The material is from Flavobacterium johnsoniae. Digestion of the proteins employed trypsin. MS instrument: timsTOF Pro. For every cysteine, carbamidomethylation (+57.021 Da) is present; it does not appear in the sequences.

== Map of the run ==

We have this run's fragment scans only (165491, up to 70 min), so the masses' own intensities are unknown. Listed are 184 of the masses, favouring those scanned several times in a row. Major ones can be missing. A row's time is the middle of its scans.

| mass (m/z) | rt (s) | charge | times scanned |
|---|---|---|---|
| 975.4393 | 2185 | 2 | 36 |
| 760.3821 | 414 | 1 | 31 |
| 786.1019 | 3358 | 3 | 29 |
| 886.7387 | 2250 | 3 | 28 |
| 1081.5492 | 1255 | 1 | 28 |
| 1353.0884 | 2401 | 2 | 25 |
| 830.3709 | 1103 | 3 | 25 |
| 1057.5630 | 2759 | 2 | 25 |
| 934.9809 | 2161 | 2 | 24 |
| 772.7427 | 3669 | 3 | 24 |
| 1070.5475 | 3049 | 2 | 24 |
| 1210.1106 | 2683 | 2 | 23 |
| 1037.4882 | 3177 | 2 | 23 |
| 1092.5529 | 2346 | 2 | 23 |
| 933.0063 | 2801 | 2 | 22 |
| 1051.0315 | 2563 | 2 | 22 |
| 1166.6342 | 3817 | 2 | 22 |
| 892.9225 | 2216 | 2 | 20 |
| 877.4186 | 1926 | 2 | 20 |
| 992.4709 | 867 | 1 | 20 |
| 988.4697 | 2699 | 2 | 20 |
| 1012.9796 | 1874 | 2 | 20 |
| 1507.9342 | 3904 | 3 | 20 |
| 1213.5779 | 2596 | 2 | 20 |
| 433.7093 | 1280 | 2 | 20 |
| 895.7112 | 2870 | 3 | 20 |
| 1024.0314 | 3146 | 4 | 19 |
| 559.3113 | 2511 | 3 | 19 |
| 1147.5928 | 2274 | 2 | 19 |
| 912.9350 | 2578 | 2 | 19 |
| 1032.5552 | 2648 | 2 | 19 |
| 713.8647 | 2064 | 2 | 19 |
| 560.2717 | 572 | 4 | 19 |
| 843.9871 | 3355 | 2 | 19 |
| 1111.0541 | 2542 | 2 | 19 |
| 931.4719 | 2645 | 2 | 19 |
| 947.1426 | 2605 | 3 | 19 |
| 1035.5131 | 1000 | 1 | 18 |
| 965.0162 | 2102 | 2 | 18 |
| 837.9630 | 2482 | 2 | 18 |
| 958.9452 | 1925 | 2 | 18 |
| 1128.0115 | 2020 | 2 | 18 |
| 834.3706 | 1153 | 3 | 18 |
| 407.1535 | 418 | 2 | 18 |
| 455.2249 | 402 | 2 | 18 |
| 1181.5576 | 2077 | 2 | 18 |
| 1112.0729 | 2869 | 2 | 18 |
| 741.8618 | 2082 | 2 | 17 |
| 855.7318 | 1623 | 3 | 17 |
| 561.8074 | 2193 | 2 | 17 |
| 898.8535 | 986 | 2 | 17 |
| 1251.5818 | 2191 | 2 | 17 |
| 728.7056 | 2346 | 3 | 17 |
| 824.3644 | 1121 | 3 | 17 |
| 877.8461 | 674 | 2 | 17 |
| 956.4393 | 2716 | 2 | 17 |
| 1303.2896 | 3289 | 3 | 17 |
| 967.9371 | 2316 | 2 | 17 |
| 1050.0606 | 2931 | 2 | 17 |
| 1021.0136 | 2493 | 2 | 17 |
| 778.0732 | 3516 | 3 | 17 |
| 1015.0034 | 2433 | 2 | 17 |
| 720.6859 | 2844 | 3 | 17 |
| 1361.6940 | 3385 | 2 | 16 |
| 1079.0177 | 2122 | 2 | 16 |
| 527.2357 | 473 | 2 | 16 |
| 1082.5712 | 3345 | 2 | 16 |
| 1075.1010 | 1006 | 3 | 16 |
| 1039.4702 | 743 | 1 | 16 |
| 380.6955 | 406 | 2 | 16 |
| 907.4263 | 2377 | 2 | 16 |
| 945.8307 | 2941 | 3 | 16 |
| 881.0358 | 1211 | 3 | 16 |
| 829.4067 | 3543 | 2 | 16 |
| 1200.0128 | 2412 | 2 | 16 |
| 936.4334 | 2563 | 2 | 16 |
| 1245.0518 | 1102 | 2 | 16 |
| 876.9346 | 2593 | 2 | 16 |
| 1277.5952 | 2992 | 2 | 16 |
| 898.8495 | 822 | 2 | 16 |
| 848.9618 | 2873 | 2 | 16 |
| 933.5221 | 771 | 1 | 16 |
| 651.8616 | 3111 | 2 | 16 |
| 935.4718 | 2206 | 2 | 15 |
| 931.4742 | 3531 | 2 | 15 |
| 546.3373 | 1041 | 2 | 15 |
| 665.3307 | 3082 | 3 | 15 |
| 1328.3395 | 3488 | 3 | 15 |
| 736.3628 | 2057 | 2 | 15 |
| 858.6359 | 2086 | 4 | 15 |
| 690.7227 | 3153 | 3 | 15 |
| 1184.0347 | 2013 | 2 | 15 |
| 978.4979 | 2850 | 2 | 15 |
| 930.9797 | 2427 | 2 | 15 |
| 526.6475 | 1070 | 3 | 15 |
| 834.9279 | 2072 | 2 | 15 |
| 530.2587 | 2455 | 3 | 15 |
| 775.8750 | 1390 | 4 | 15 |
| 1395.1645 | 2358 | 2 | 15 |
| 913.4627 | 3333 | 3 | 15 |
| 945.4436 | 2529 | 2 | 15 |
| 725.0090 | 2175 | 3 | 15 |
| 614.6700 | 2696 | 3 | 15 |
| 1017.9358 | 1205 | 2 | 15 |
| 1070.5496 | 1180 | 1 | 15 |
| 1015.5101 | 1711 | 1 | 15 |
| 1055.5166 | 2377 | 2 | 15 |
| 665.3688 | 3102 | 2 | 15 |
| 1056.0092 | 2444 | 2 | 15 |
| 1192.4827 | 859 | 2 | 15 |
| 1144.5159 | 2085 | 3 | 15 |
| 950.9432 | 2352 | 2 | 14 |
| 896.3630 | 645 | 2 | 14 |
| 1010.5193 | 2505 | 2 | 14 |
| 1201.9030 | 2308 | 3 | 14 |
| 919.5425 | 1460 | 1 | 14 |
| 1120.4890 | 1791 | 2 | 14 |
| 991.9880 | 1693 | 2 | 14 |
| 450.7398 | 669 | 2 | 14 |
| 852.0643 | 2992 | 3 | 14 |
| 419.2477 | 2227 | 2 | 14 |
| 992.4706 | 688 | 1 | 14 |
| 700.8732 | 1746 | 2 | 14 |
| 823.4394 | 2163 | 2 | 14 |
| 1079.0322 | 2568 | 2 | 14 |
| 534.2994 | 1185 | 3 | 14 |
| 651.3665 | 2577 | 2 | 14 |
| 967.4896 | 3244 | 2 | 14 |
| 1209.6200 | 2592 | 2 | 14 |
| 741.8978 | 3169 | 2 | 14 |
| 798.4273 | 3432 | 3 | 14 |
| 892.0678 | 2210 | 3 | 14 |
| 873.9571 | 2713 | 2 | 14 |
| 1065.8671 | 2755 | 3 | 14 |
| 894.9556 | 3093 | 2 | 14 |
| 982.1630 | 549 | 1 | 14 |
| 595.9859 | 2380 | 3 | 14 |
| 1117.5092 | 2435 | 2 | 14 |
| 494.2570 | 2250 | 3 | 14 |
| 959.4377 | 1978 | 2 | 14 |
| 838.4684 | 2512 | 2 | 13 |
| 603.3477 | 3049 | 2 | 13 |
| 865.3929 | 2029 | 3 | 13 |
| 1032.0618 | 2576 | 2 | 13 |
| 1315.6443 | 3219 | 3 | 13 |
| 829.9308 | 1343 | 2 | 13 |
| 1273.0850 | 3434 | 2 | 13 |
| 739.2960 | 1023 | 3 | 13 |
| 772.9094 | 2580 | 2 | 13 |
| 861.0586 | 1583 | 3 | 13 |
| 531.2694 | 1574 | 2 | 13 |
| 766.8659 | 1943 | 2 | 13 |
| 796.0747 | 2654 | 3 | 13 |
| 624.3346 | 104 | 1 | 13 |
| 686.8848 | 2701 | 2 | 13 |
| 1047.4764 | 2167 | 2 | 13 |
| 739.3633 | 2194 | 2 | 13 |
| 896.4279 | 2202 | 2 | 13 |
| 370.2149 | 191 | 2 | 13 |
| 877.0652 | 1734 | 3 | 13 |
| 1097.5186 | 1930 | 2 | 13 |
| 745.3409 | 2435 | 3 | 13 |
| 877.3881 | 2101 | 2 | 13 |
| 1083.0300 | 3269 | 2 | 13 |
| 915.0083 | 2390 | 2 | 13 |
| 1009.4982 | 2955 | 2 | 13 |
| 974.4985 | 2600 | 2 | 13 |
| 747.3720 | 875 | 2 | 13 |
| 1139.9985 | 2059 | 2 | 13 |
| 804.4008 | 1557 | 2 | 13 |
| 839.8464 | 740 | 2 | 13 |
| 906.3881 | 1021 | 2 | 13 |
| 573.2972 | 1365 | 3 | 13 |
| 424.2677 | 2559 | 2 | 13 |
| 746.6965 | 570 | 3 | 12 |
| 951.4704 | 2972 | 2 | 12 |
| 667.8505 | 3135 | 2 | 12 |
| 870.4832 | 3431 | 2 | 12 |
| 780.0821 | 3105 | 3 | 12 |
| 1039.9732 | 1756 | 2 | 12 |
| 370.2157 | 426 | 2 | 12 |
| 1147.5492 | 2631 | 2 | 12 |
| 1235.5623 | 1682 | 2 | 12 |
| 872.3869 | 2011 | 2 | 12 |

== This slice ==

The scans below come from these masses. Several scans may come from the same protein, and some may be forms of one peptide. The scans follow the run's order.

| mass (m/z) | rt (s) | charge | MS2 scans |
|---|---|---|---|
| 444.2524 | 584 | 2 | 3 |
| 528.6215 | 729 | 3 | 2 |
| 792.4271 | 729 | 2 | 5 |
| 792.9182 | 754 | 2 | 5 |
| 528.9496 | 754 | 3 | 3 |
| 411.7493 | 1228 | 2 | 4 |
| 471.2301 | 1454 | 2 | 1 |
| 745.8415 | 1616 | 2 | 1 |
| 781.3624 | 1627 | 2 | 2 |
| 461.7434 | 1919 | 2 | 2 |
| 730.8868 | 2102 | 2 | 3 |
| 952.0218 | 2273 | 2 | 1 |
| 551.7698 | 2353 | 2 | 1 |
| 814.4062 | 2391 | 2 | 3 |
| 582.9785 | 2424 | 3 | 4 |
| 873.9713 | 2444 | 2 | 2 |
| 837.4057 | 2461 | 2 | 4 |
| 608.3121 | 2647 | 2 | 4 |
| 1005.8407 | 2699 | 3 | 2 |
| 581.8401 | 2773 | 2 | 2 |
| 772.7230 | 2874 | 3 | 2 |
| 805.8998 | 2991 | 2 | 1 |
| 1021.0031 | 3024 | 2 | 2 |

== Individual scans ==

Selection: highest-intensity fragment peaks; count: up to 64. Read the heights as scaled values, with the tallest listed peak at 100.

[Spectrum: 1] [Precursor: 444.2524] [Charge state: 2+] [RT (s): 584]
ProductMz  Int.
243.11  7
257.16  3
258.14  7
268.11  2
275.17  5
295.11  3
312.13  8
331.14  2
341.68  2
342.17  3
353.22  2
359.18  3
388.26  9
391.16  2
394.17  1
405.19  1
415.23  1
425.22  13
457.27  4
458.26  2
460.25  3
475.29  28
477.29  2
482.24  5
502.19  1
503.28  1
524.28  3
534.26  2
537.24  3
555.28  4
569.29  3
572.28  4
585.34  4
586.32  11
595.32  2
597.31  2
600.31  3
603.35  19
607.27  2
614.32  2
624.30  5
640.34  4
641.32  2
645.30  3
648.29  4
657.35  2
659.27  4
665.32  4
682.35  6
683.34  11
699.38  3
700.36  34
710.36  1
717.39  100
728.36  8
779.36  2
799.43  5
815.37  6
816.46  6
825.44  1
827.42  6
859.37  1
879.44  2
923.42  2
Best hit: AVNQSLQK [almost certain, 99%]
Protein: RemB (remB, A5FJC9)
Assigned peaks:
y2 +QK	275.17
y3 +L	388.26
y4 +S	475.29
y5 +Q	603.35
y6 +N	717.39
y7 +V	816.46
y2-NH3	258.14
y4-NH3	458.26
y5-H2O	585.34
y5-NH3	586.32
y6-H2O	699.38
y6-NH3	700.36
y7-NH3	799.43
b5-H2O	482.24
b6-H2O	595.32
a3	257.16
int. NQ	243.11

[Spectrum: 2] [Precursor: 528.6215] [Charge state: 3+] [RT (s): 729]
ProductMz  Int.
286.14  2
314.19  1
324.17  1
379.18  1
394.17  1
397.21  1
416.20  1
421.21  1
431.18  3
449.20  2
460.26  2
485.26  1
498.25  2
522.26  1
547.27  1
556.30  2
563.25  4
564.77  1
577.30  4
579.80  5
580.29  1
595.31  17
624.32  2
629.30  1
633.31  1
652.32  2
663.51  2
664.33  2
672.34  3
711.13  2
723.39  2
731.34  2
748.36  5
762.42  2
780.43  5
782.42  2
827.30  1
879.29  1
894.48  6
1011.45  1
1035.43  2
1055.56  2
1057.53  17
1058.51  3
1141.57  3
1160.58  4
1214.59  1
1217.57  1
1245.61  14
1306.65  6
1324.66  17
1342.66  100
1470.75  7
Best hit: IKPSTYNGKPTYSK [almost certain, 99%]
Protein: RemB (remB, A5FJC9)
Assigned peaks:
y3 +YSK	397.21
y4 +T	498.25
y5 +P	595.31
y6 +K	723.39
y7 +G	780.43
y8 +N	894.48
y9 +Y	1057.53
y10^2 +T	579.80
y11 +S	1245.61
y12 +P	1342.66
y13 +K	1470.75
y5-H2O	577.30
y7-H2O	762.42
y10-NH3	1141.57
y12-H2O	1324.66
int. PST	286.14
int. PSTY	449.20
int. PSTYN	563.25

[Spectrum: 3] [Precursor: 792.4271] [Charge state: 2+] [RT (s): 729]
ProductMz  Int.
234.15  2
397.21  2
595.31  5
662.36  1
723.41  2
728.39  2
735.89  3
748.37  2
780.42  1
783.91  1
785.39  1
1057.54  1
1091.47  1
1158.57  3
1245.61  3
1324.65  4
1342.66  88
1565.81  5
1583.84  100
Same neutral mass as scan 2, at another charge and at about the same time. Recurring here: scan 2's y3, y5, y6, y7, y9, y11 and y12.
Best hit: IKPSTYNGKPTYSK [almost certain, 99%]
Protein: RemB (remB, A5FJC9)
Assigned peaks:
y2 +SK	234.15
y3 +Y	397.21
y5 +PT	595.31
y6 +K	723.41
y7 +G	780.42
y9 +YN	1057.54
y10 +T	1158.57
y11 +S	1245.61
y12 +P	1342.66
y13^2 +K	735.89
y12-H2O	1324.65
precursor-NH3^2	783.91
precursor	1583.84

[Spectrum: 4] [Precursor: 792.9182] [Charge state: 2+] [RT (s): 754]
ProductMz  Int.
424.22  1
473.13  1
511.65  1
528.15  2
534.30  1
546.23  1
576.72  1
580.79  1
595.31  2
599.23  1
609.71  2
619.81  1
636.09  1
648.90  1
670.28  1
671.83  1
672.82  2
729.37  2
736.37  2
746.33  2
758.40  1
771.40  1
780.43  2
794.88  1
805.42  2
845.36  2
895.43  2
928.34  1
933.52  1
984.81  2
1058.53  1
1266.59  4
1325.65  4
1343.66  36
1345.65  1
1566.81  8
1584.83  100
Compared with scan 2, this peptide measures about 0.98 Da heavier. The peaks in common include that scan's y5 and y7. Shifted by that mass: that scan's y9 to 1058.53, y12 to 1343.66.
Best hit: IKPSTYN(+0.98)GKPTYSK [more likely than not, 75%] or none of these [less likely, 25%]
Protein: RemB (remB, A5FJC9), if the peptide is right
Assigned peaks:
y5	595.31
y7 +GK	780.43
y9 +YN(+0.98)	1058.53
y12 +PST	1343.66
y13^2 +K	736.37
b7	805.42
y12-H2O	1325.65
precursor	1584.83

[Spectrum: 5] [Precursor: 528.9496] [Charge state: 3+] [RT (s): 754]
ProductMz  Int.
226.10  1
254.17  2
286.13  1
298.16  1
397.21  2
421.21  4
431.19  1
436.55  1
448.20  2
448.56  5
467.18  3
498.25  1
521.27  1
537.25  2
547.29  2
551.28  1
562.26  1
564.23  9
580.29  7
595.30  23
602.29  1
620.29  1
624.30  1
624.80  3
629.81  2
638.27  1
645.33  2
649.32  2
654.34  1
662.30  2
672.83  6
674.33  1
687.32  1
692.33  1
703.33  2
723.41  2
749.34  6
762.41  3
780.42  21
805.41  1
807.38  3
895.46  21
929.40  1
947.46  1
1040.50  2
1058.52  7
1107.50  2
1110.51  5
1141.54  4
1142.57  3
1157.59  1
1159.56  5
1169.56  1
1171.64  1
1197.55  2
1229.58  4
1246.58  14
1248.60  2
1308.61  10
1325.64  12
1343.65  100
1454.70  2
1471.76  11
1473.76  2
Against scan 2, this peptide measures about 0.98 Da heavier. The peaks in common include scan 2's y3, y4, y5 and y7. Shifted by that mass, divided by the ion's charge: scan 2's y8 to 895.46, y9 to 1058.52, y10^2 to 580.29, y11 to 1246.58, y12 to 1343.65.
Best hit: IKPSTYN(+0.98)GKPTYSK [almost certain, 99%]
Protein: RemB (remB, A5FJC9)
Assigned peaks:
y3 +YSK	397.21
y4 +T	498.25
y5 +P	595.30
y5^2	298.16
y6 +K	723.41
y7 +G	780.42
y8 +N(+0.98)	895.46
y9 +Y	1058.52
y10 +T	1159.56
y10^2	580.29
y11 +S	1246.58
y12 +P	1343.65
y12^3	448.56
y13 +K	1471.76
b7	805.41
y7-H2O	762.41
y9-H2O	1040.50
y10-H2O	1141.54
y11-NH3	1229.58
y12-H2O	1325.64
y13-NH3	1454.70
int. PSTYN(+0.98)	564.23

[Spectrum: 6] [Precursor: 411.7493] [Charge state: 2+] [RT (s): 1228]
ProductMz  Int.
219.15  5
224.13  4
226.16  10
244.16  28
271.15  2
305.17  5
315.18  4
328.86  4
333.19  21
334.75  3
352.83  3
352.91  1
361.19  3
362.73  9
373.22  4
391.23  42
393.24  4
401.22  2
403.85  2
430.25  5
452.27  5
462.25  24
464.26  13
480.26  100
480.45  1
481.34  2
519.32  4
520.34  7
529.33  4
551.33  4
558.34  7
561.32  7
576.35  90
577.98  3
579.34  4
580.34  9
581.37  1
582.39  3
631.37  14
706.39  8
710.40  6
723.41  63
Best hit: VFGKFPK [almost certain, 99%]
Protein: RemB (remB, A5FJC9)
Assigned peaks:
y2 +PK	244.16
y3 +F	391.23
y4 +K	519.32
y5 +G	576.35
y6 +F	723.41
b5	579.34
y3-H2O	373.22
y6-NH3	706.39
b5-H2O	561.32
a2	219.15
a5	551.33
int. FGK	333.19
int. FGKF	480.26

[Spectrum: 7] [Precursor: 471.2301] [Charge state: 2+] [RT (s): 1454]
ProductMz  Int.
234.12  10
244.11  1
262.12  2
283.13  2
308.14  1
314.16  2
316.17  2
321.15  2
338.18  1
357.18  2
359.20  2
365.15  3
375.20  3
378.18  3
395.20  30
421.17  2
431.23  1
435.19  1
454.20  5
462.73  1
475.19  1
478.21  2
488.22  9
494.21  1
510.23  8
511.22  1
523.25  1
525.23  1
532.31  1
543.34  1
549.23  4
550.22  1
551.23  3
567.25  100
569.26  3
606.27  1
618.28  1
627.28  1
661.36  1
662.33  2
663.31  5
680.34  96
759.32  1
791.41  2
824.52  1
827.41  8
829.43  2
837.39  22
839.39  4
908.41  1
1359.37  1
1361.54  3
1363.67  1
Best hit: NFIGDGYR [almost certain, 99%]
Protein: RemB (remB, A5FJC9)
Assigned peaks:
y2 +YR	338.18
y3 +G	395.20
y4 +D	510.23
y5 +G	567.25
y6 +I	680.34
y7 +F	827.41
b2 +NF	262.12
b3 +I	375.20
y2-NH3	321.15
y6-H2O	662.33
y6-NH3	663.31
a2	234.12

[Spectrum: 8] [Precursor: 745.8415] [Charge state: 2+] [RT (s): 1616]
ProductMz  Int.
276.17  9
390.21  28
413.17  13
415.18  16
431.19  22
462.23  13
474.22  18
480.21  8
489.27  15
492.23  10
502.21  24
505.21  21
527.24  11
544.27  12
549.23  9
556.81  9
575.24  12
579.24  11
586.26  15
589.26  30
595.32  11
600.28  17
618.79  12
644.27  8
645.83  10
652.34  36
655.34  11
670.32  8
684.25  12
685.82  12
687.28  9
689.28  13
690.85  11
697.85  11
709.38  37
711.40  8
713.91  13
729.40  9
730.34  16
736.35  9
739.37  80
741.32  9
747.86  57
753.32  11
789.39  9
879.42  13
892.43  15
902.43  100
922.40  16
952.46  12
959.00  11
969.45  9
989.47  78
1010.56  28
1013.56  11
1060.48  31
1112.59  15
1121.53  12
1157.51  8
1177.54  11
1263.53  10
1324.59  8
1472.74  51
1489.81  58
Best hit: SDLDASYSYVNTR [almost certain, 99%]
Protein: RemB (remB, A5FJC9)
Assigned peaks:
y2 +TR	276.17
y3 +N	390.21
y4 +V	489.27
y5 +Y	652.34
y6 +S	739.37
y7 +Y	902.43
y8 +S	989.47
b5	502.21
b6 +S	589.26
y10-H2O	1157.51
b4-H2O	413.17
int. DLDA	415.18

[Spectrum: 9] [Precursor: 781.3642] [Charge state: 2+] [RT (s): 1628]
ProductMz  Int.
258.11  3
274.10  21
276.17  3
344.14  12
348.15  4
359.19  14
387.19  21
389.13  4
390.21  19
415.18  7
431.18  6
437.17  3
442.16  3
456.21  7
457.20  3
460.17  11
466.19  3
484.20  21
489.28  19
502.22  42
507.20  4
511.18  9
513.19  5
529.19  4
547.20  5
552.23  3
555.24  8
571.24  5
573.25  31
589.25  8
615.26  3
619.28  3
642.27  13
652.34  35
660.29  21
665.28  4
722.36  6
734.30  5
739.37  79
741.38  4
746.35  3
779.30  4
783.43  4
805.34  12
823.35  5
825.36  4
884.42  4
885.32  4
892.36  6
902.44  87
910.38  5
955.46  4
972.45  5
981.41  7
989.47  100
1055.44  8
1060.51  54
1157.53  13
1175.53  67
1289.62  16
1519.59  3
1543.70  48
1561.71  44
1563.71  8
Against scan 8, the neutral mass is about 71.05 Da heavier. Recurring here: that scan's y2, y3, y4, y5, y6, y7 and y8. Moved by the same mass: scan 8's b5 to 573.25 (b6 here), b6 to 660.29 (b7 here).
Best hit: ASDLDASYSYVNTR [almost certain, 99%]
Protein: RemB (remB, A5FJC9)
Assigned peaks:
y2 +TR	276.17
y3 +N	390.21
y4 +V	489.28
y5 +Y	652.34
y6 +S	739.37
y7 +Y	902.44
y8 +S	989.47
y9 +A	1060.51
y10 +D	1175.53
b3 +ASD	274.10
b4 +L	387.19
b5 +D	502.22
b6 +A	573.25
b7 +S	660.29
b8 +Y	823.35
b9 +S	910.38
y7-H2O	884.42
y8-NH3	972.45
y10-H2O	1157.53
b5-H2O	484.20
b6-H2O	555.24
b7-H2O	642.27
b8-H2O	805.34
b10-H2O	1055.44
a4	359.19
precursor	1561.71
int. DLD	344.14
int. DLDA	415.18
int. SDLD	431.18

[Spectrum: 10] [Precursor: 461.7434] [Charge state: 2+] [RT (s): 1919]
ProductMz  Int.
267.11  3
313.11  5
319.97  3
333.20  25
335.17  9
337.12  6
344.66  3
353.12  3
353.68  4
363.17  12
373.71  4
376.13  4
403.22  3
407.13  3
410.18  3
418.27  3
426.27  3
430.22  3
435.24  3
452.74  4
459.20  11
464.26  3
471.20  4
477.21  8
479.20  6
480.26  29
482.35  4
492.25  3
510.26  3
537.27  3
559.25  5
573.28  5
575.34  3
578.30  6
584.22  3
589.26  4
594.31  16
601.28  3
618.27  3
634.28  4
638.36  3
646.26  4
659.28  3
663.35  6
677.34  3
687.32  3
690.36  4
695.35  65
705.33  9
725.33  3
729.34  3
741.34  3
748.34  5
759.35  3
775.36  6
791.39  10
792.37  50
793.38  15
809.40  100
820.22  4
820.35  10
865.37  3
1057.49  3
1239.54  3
Best hit: INTNFWK [almost certain, 99%]
Protein: RemB (remB, A5FJC9)
Assigned peaks:
y2 +WK	333.20
y3 +F	480.26
y4 +N	594.31
y5 +T	695.35
y6 +N	809.40
y5-H2O	677.34
y6-H2O	791.39
y6-NH3	792.37
b5-NH3	573.28
b6-NH3	759.35
precursor-H2O^2	452.74
int. TNF	363.17
int. NTNF	477.21

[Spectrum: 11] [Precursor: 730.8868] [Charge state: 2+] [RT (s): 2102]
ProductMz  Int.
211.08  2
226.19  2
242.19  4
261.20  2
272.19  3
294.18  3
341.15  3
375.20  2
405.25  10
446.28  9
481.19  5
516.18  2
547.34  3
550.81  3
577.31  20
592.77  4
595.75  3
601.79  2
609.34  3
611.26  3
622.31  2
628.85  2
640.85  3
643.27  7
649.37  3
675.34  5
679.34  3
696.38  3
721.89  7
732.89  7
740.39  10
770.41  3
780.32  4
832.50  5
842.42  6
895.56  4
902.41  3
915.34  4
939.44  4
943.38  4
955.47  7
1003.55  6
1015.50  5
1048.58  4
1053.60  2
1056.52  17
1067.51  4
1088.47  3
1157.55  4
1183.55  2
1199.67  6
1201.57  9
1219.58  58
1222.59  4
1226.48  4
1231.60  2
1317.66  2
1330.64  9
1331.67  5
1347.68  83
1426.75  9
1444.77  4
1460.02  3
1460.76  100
Best hit: IKYTNTYMWLK [almost certain, 99%]
Protein: RemB (remB, A5FJC9)
Assigned peaks:
y3 +WLK	446.28
y4 +M	577.31
y5 +Y	740.39
y7 +NT	955.47
y8 +T	1056.52
y9 +Y	1219.58
y10 +K	1347.68
b2 +IK	242.19
b3 +Y	405.25
b8	1015.50
b9 +W	1201.57
y9-NH3^2	601.79
y10-NH3	1330.64
b9-H2O	1183.55
b9-NH3^2	592.77
precursor-H2O^2	721.89
precursor	1460.76
int. YMW	481.19

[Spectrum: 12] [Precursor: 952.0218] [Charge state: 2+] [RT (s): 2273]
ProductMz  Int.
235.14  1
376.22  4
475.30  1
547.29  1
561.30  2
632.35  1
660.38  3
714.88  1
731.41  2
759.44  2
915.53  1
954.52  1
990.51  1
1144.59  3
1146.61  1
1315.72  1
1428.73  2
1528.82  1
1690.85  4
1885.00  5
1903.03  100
Best hit: VIYVNAVNDALVEEAKR [highly likely, 90%]
Protein: RemB (remB, A5FJC9)
Assigned peaks:
y6	731.41
y8 +AL	915.53
y10 +ND	1144.59
y13 +NAV	1428.73
y13^2	714.88
y15 +YV	1690.85
b3 +VIY	376.22
b4 +V	475.30
b6 +NA	660.38
b7 +V	759.44
precursor	1903.03

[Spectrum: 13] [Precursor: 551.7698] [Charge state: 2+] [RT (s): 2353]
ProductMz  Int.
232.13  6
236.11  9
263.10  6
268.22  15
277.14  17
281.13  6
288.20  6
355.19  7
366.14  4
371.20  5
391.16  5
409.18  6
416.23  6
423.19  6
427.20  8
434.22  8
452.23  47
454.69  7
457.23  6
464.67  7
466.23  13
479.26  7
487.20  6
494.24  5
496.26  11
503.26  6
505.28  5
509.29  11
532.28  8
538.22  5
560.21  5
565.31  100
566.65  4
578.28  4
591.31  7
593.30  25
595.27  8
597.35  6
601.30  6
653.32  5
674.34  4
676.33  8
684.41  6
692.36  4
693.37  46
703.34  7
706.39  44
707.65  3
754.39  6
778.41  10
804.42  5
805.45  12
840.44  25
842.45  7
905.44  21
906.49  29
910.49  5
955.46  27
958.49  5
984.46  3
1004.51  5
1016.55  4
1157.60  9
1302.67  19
Best hit: FDFQLGYGR [almost certain, 99%]
Protein: RemB (remB, A5FJC9)
Assigned peaks:
y4	452.23
y5 +L	565.31
y6 +Q	693.37
y7 +F	840.44
y8 +D	955.46
b2 +FD	263.10
y6-NH3	676.33
int. DFQ	391.16

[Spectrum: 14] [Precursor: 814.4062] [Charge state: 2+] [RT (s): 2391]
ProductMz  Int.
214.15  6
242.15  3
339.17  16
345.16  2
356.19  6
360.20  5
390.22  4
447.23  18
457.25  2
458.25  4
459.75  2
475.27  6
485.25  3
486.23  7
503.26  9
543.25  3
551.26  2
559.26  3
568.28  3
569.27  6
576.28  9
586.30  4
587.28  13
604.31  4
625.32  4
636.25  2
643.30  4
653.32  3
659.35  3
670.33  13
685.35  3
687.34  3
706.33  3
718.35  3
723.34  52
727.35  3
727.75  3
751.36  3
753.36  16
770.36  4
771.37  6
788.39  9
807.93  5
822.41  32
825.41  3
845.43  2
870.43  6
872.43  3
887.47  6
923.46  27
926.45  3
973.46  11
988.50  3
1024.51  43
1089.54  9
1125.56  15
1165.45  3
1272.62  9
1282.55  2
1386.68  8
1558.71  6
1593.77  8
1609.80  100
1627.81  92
Best hit: QINFTTTVFESQGR [almost certain, 99%]
Protein: RemB (remB, A5FJC9)
Assigned peaks:
y3 +QGR	360.20
y4 +S	447.23
y5 +E	576.28
y6 +F	723.34
y7 +V	822.41
y8 +T	923.46
y9 +T	1024.51
y10 +T	1125.56
y11 +F	1272.62
y12 +N	1386.68
b2 +QI	242.15
b3 +N	356.19
b4 +F	503.26
b5 +T	604.31
b3-NH3	339.17
b4-H2O	485.25
b4-NH3	486.23
b5-H2O	586.30
b5-NH3	587.28
b6-H2O	687.34
b7-H2O	788.39
b8-H2O	887.47
a2	214.15
precursor	1627.81

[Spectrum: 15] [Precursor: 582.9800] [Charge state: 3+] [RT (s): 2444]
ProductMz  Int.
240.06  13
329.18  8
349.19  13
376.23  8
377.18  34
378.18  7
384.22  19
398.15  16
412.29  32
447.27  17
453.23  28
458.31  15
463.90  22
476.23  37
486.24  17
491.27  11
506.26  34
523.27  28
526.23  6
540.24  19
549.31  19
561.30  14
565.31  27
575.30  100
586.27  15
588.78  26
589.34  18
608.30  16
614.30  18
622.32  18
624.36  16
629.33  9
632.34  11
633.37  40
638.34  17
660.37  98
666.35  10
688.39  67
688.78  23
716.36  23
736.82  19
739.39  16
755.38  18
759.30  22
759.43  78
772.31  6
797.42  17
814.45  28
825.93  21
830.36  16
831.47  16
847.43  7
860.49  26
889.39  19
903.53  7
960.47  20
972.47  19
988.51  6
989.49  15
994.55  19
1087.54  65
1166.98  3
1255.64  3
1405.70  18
Against scan 12, the neutral mass is about 156.11 Da lighter. The peaks in common include that scan's b3, b6 and b7. Moved by the same mass: scan 12's y6 to 575.30 (y5 here).
Best hit: VIYVNAVNDALVEEAK [almost certain, 99%]
Protein: RemB (remB, A5FJC9)
Assigned peaks:
y4	476.23
y5 +V	575.30
y6 +L	688.39
y10	1087.54
b3 +VIY	376.23
b5 +VN	589.34
b6 +A	660.37
b7 +V	759.43
b9 +ND	988.51
y3-H2O	329.18
y9-NH3^2	486.24
int. YVN	377.18
int. VNAV	384.22

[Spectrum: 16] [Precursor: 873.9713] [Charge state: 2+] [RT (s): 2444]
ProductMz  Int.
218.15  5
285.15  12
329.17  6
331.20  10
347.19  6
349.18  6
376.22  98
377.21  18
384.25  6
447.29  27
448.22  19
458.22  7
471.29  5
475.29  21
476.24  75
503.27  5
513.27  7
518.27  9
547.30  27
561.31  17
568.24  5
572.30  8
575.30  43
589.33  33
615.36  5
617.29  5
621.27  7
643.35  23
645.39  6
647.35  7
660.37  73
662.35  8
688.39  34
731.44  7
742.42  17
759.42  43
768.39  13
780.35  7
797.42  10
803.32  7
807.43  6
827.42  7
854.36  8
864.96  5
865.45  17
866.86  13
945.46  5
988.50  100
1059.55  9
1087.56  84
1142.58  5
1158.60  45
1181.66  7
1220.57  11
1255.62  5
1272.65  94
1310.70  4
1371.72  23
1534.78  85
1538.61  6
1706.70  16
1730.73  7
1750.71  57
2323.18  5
The same neutral mass as scan 15, in a different charge state and at about the same time. Recurring here: that scan's b3, b5, b6, b9, y5, y6 and y10.
Best hit: VIYVNAVNDALVEEAK [almost certain, 99%]
Protein: RemB (remB, A5FJC9)
Assigned peaks:
y2 +AK	218.15
y3 +E	347.19
y5 +VE	575.30
y6 +L	688.39
y7 +A	759.42
y10 +VND	1087.56
y11 +A	1158.60
y12 +N	1272.65
y13 +V	1371.72
y14 +Y	1534.78
b3 +VIY	376.22
b4 +V	475.29
b5 +N	589.33
b6 +A	660.37
b9 +VND	988.50
b10 +A	1059.55
y4-H2O	458.22
y12-NH3	1255.62
b5-NH3	572.30
b6-NH3	643.35
b7-NH3	742.42
a4	447.29
precursor-H2O^2	864.96
precursor-NH3^2	865.45
int. VNA	285.15
int. YVNA	448.22

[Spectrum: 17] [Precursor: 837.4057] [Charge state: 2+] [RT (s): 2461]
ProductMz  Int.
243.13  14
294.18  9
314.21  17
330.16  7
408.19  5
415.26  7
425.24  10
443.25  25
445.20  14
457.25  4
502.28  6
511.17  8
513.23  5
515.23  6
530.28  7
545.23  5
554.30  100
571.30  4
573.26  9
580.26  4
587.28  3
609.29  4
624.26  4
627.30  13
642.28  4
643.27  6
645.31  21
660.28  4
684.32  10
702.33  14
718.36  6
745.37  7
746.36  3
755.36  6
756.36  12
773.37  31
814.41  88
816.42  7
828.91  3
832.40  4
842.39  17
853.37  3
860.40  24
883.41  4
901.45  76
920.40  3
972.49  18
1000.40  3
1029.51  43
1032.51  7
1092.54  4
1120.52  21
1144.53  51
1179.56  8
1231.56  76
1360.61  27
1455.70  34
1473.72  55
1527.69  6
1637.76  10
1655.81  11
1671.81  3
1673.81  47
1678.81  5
Best hit: SLLESDGASPYPYFK [almost certain, 99%]
Protein: RemB (remB, A5FJC9)
Assigned peaks:
y2 +FK	294.18
y4 +PY	554.30
y6 +PY	814.41
y7 +S	901.45
y8 +A	972.49
y9 +G	1029.51
y10 +D	1144.53
y11 +S	1231.56
y12 +E	1360.61
b3 +SLL	314.21
b4 +E	443.25
b5 +S	530.28
b6 +D	645.31
b7 +G	702.33
b8 +A	773.37
b9 +S	860.40
b11 +PY	1120.52
b14 +PYF	1527.69
b4-H2O	425.24
b6-H2O	627.30
b7-H2O	684.32
b8-H2O	755.36
b9-H2O	842.39
a8	745.37
precursor	1673.81
int. LE	243.13
int. PYF	408.19

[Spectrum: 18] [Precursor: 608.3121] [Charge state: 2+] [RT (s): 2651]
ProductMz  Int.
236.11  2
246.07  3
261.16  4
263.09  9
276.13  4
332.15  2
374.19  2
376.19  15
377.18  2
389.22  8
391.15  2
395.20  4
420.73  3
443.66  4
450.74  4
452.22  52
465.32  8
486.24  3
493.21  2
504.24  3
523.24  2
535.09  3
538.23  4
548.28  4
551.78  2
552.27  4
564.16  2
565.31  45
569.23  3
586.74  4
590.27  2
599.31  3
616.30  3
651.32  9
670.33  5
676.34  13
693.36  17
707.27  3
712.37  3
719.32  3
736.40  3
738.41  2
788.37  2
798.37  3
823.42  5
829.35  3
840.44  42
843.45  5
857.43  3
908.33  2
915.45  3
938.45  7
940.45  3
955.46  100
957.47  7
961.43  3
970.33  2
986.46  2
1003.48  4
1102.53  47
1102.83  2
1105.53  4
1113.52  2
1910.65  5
Relative to scan 13, the neutral mass is about 113.08 Da heavier. Shared peaks include scan 13's y4, y5, y6, y7 and y8. Moved by the same mass: that scan's b2 to 376.19 (b3 here).
Best hit: IFDFQLGYGR [almost certain, 99%]
Protein: RemB (remB, A5FJC9)
Assigned peaks:
y3 +YGR	395.20
y4 +G	452.22
y5 +L	565.31
y6 +Q	693.36
y7 +F	840.44
y7^2	420.73
y8 +D	955.46
y9 +F	1102.53
y9^2	551.78
b2 +IF	261.16
b3 +D	376.19
b5 +FQ	651.32
y5-NH3	548.28
y6-NH3	676.34
y7-NH3	823.42
y8-NH3	938.45
precursor-H2O^2	599.31
int. FQ	276.13
int. FQL	389.22
int. DFQL	504.24
int. FDFQ	538.23

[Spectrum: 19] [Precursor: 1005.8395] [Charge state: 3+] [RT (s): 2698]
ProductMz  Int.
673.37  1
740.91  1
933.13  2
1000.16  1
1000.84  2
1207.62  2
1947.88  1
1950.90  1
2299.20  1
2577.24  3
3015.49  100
Best hit: FAGYYNDYAETLKPSGGNPAIIPGMGIAK [about even, 60%] or none of these [about even, 40%]
Protein: RemB (remB, A5FJC9), if the peptide is right
Assigned peaks:
y7	673.37
y24^2	1207.62
y27^3 +GYY	933.13
precursor-NH3^3	1000.16
precursor	3015.49

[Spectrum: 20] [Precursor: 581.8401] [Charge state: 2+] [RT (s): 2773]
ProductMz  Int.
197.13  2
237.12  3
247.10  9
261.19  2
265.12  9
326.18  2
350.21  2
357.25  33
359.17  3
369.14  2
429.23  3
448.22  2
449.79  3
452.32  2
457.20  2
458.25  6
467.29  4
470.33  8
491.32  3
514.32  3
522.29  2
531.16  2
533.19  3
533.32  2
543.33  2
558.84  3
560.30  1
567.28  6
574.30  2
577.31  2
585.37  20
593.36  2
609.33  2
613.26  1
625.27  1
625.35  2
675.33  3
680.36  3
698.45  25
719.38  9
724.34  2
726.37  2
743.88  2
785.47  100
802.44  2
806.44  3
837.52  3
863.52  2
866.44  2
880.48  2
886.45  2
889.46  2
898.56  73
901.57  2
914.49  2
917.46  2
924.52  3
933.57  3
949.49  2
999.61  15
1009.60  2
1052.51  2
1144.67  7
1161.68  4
Best hit: YTISIDIPLK [almost certain, 99%]
Protein: RemB (remB, A5FJC9)
Assigned peaks:
y3 +PLK	357.25
y4 +I	470.33
y5 +D	585.37
y6 +I	698.45
y7 +S	785.47
y8 +I	898.56
y8^2	449.79
y9 +T	999.61
b2 +YT	265.12
b7	806.44
y4-H2O	452.32
b2-H2O	247.10
b5-H2O	560.30
b6-H2O	675.33
a2	237.12
int. ISID	429.23

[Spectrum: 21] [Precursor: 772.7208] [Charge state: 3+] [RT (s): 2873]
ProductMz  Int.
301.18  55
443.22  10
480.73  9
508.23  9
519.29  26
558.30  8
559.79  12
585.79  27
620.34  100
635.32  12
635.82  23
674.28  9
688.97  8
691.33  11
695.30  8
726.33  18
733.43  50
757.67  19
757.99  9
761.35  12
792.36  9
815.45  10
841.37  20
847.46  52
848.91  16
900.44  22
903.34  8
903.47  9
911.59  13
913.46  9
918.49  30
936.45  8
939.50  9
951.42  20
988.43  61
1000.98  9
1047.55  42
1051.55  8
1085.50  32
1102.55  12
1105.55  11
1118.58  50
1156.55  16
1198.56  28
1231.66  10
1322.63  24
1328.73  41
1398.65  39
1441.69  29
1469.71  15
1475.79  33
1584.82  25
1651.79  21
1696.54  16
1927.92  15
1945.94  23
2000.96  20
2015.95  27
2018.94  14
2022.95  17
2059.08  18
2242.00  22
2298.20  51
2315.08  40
Best hit: FKTDAYDFPLAEANITFAPGK [almost certain, 99%]
Protein: RemB (remB, A5FJC9)
Assigned peaks:
y3 +PGK	301.18
y5 +FA	519.29
y6 +T	620.34
y7 +I	733.43
y8 +N	847.46
y9 +A	918.49
y10 +E	1047.55
y11 +A	1118.58
y11^2	559.79
y12 +L	1231.66
y13 +P	1328.73
y14 +F	1475.79
b6	726.33
b7 +D	841.37
b8 +F	988.43
b9 +P	1085.50
b10 +L	1198.56
b11^2 +A	635.32
b12 +E	1398.65
b13 +A	1469.71
b14^2 +N	792.36
b15^2 +I	848.91
b18 +TFA	2015.95
y19-H2O	2022.95
b17-NH3	1927.92
a13	1441.69

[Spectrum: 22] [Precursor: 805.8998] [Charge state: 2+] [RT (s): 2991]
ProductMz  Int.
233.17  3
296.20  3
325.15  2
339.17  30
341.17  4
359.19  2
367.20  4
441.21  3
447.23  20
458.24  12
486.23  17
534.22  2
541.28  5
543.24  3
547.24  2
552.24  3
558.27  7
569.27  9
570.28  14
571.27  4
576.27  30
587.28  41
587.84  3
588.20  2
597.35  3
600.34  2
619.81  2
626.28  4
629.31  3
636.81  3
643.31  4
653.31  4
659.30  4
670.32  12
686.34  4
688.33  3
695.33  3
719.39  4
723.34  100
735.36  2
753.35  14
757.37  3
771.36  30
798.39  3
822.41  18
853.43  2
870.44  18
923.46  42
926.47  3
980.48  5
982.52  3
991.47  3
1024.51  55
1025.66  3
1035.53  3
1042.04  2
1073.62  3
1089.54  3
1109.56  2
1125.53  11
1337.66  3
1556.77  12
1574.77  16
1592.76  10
Against scan 14, this peptide measures about 17.01 Da lighter. Shared peaks include scan 14's y4, y5, y6, y7, y8 and y9. Moved by the same mass: scan 14's b5 to 587.28.
Best hit: (-17.03)-QINFTTTVFESQGR [almost certain, 99%]
Protein: RemB (remB, A5FJC9)
Assigned peaks:
y4	447.23
y5 +E	576.27
y6 +F	723.34
y7 +V	822.41
y8 +T	923.46
y9 +T	1024.51
y11^2 +FT	636.81
b3 +(-17.03)-QIN	339.17
b4 +F	486.23
b5 +T	587.28
b6 +T	688.33
b9 +TVF	1035.53
y5-H2O	558.27
b5-H2O	569.27
b6-H2O	670.32
b7-H2O	771.36
b8-H2O	870.44
a4	458.24

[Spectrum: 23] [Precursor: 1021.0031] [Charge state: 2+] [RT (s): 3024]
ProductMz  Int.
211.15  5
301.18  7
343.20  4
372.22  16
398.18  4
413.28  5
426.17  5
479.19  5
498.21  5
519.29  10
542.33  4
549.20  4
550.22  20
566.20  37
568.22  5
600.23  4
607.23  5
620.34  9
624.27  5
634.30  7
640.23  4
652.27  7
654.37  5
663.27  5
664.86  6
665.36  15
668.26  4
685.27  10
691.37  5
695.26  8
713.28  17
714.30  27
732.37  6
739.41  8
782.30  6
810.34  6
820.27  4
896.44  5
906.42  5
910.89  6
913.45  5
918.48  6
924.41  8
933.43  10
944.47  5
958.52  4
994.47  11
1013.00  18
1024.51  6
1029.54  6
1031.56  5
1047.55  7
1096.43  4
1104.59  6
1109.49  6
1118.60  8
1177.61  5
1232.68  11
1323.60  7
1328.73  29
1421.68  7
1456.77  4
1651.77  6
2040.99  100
Against scan 21, the neutral mass is about 275.15 Da lighter. Recurring here: scan 21's y3, y5, y6, y10, y11 and y13. Shifted by that mass: that scan's b8 to 713.28 (b6 here), b9 to 810.34 (b7 here).
Best hit: TDAYDFPLAEANITFAPGK [almost certain, 99%]
Protein: RemB (remB, A5FJC9)
Assigned peaks:
y3 +PGK	301.18
y4 +A	372.22
y5 +F	519.29
y6 +T	620.34
y10	1047.55
y11 +A	1118.60
y13 +PL	1328.73
y13^2	664.86
b5	566.20
b6 +F	713.28
b7 +P	810.34
b9 +LA	994.47
b13	1421.68
y10-H2O	1029.54
b6-H2O	695.26
b15-H2O	1651.77
precursor	2040.99
int. YDF	426.17

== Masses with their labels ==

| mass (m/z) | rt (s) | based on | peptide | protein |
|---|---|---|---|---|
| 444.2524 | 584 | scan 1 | AVNQSLQK | remB |
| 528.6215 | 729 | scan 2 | IKPSTYNGKPTYSK | remB |
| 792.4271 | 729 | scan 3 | IKPSTYNGKPTYSK | remB |
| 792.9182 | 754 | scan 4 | IKPSTYN(+0.98)GKPTYSK (uncertain) | remB, if the peptide is right |
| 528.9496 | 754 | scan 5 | IKPSTYN(+0.98)GKPTYSK | remB |
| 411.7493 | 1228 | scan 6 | VFGKFPK | remB |
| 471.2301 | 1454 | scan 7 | NFIGDGYR | remB |
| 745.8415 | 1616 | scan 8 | SDLDASYSYVNTR | remB |
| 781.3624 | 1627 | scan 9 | ASDLDASYSYVNTR | remB |
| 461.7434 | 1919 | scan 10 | INTNFWK | remB |
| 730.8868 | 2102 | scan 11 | IKYTNTYMWLK | remB |
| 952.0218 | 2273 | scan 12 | VIYVNAVNDALVEEAKR | remB |
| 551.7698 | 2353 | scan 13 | FDFQLGYGR | remB |
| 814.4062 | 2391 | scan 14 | QINFTTTVFESQGR | remB |
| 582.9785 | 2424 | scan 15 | VIYVNAVNDALVEEAK | remB |
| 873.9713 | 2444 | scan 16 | VIYVNAVNDALVEEAK | remB |
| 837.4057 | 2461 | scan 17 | SLLESDGASPYPYFK | remB |
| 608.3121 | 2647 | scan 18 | IFDFQLGYGR | remB |
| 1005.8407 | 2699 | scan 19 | FAGYYNDYAETLKPSGGNPAIIPGMGIAK (uncertain) | remB, if the peptide is right |
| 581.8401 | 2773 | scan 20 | YTISIDIPLK | remB |
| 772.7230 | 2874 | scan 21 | FKTDAYDFPLAEANITFAPGK | remB |
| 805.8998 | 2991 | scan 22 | (-17.03)-QINFTTTVFESQGR | remB |
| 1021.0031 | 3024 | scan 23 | TDAYDFPLAEANITFAPGK | remB |

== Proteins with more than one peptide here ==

- Scans 1, 2, 3, 5, 6, 7, 8, 9, 10, 11, 12, 13, 14, 15, 16, 17, 18, 20, 21, 22 and 23: 17 peptides of RemB (remB, A5FJC9). These scans cover residues 90-137, 223-230, 268-281, 292-305 and 336-407 of its 702 residues. Scans 4 and 19 may belong here too.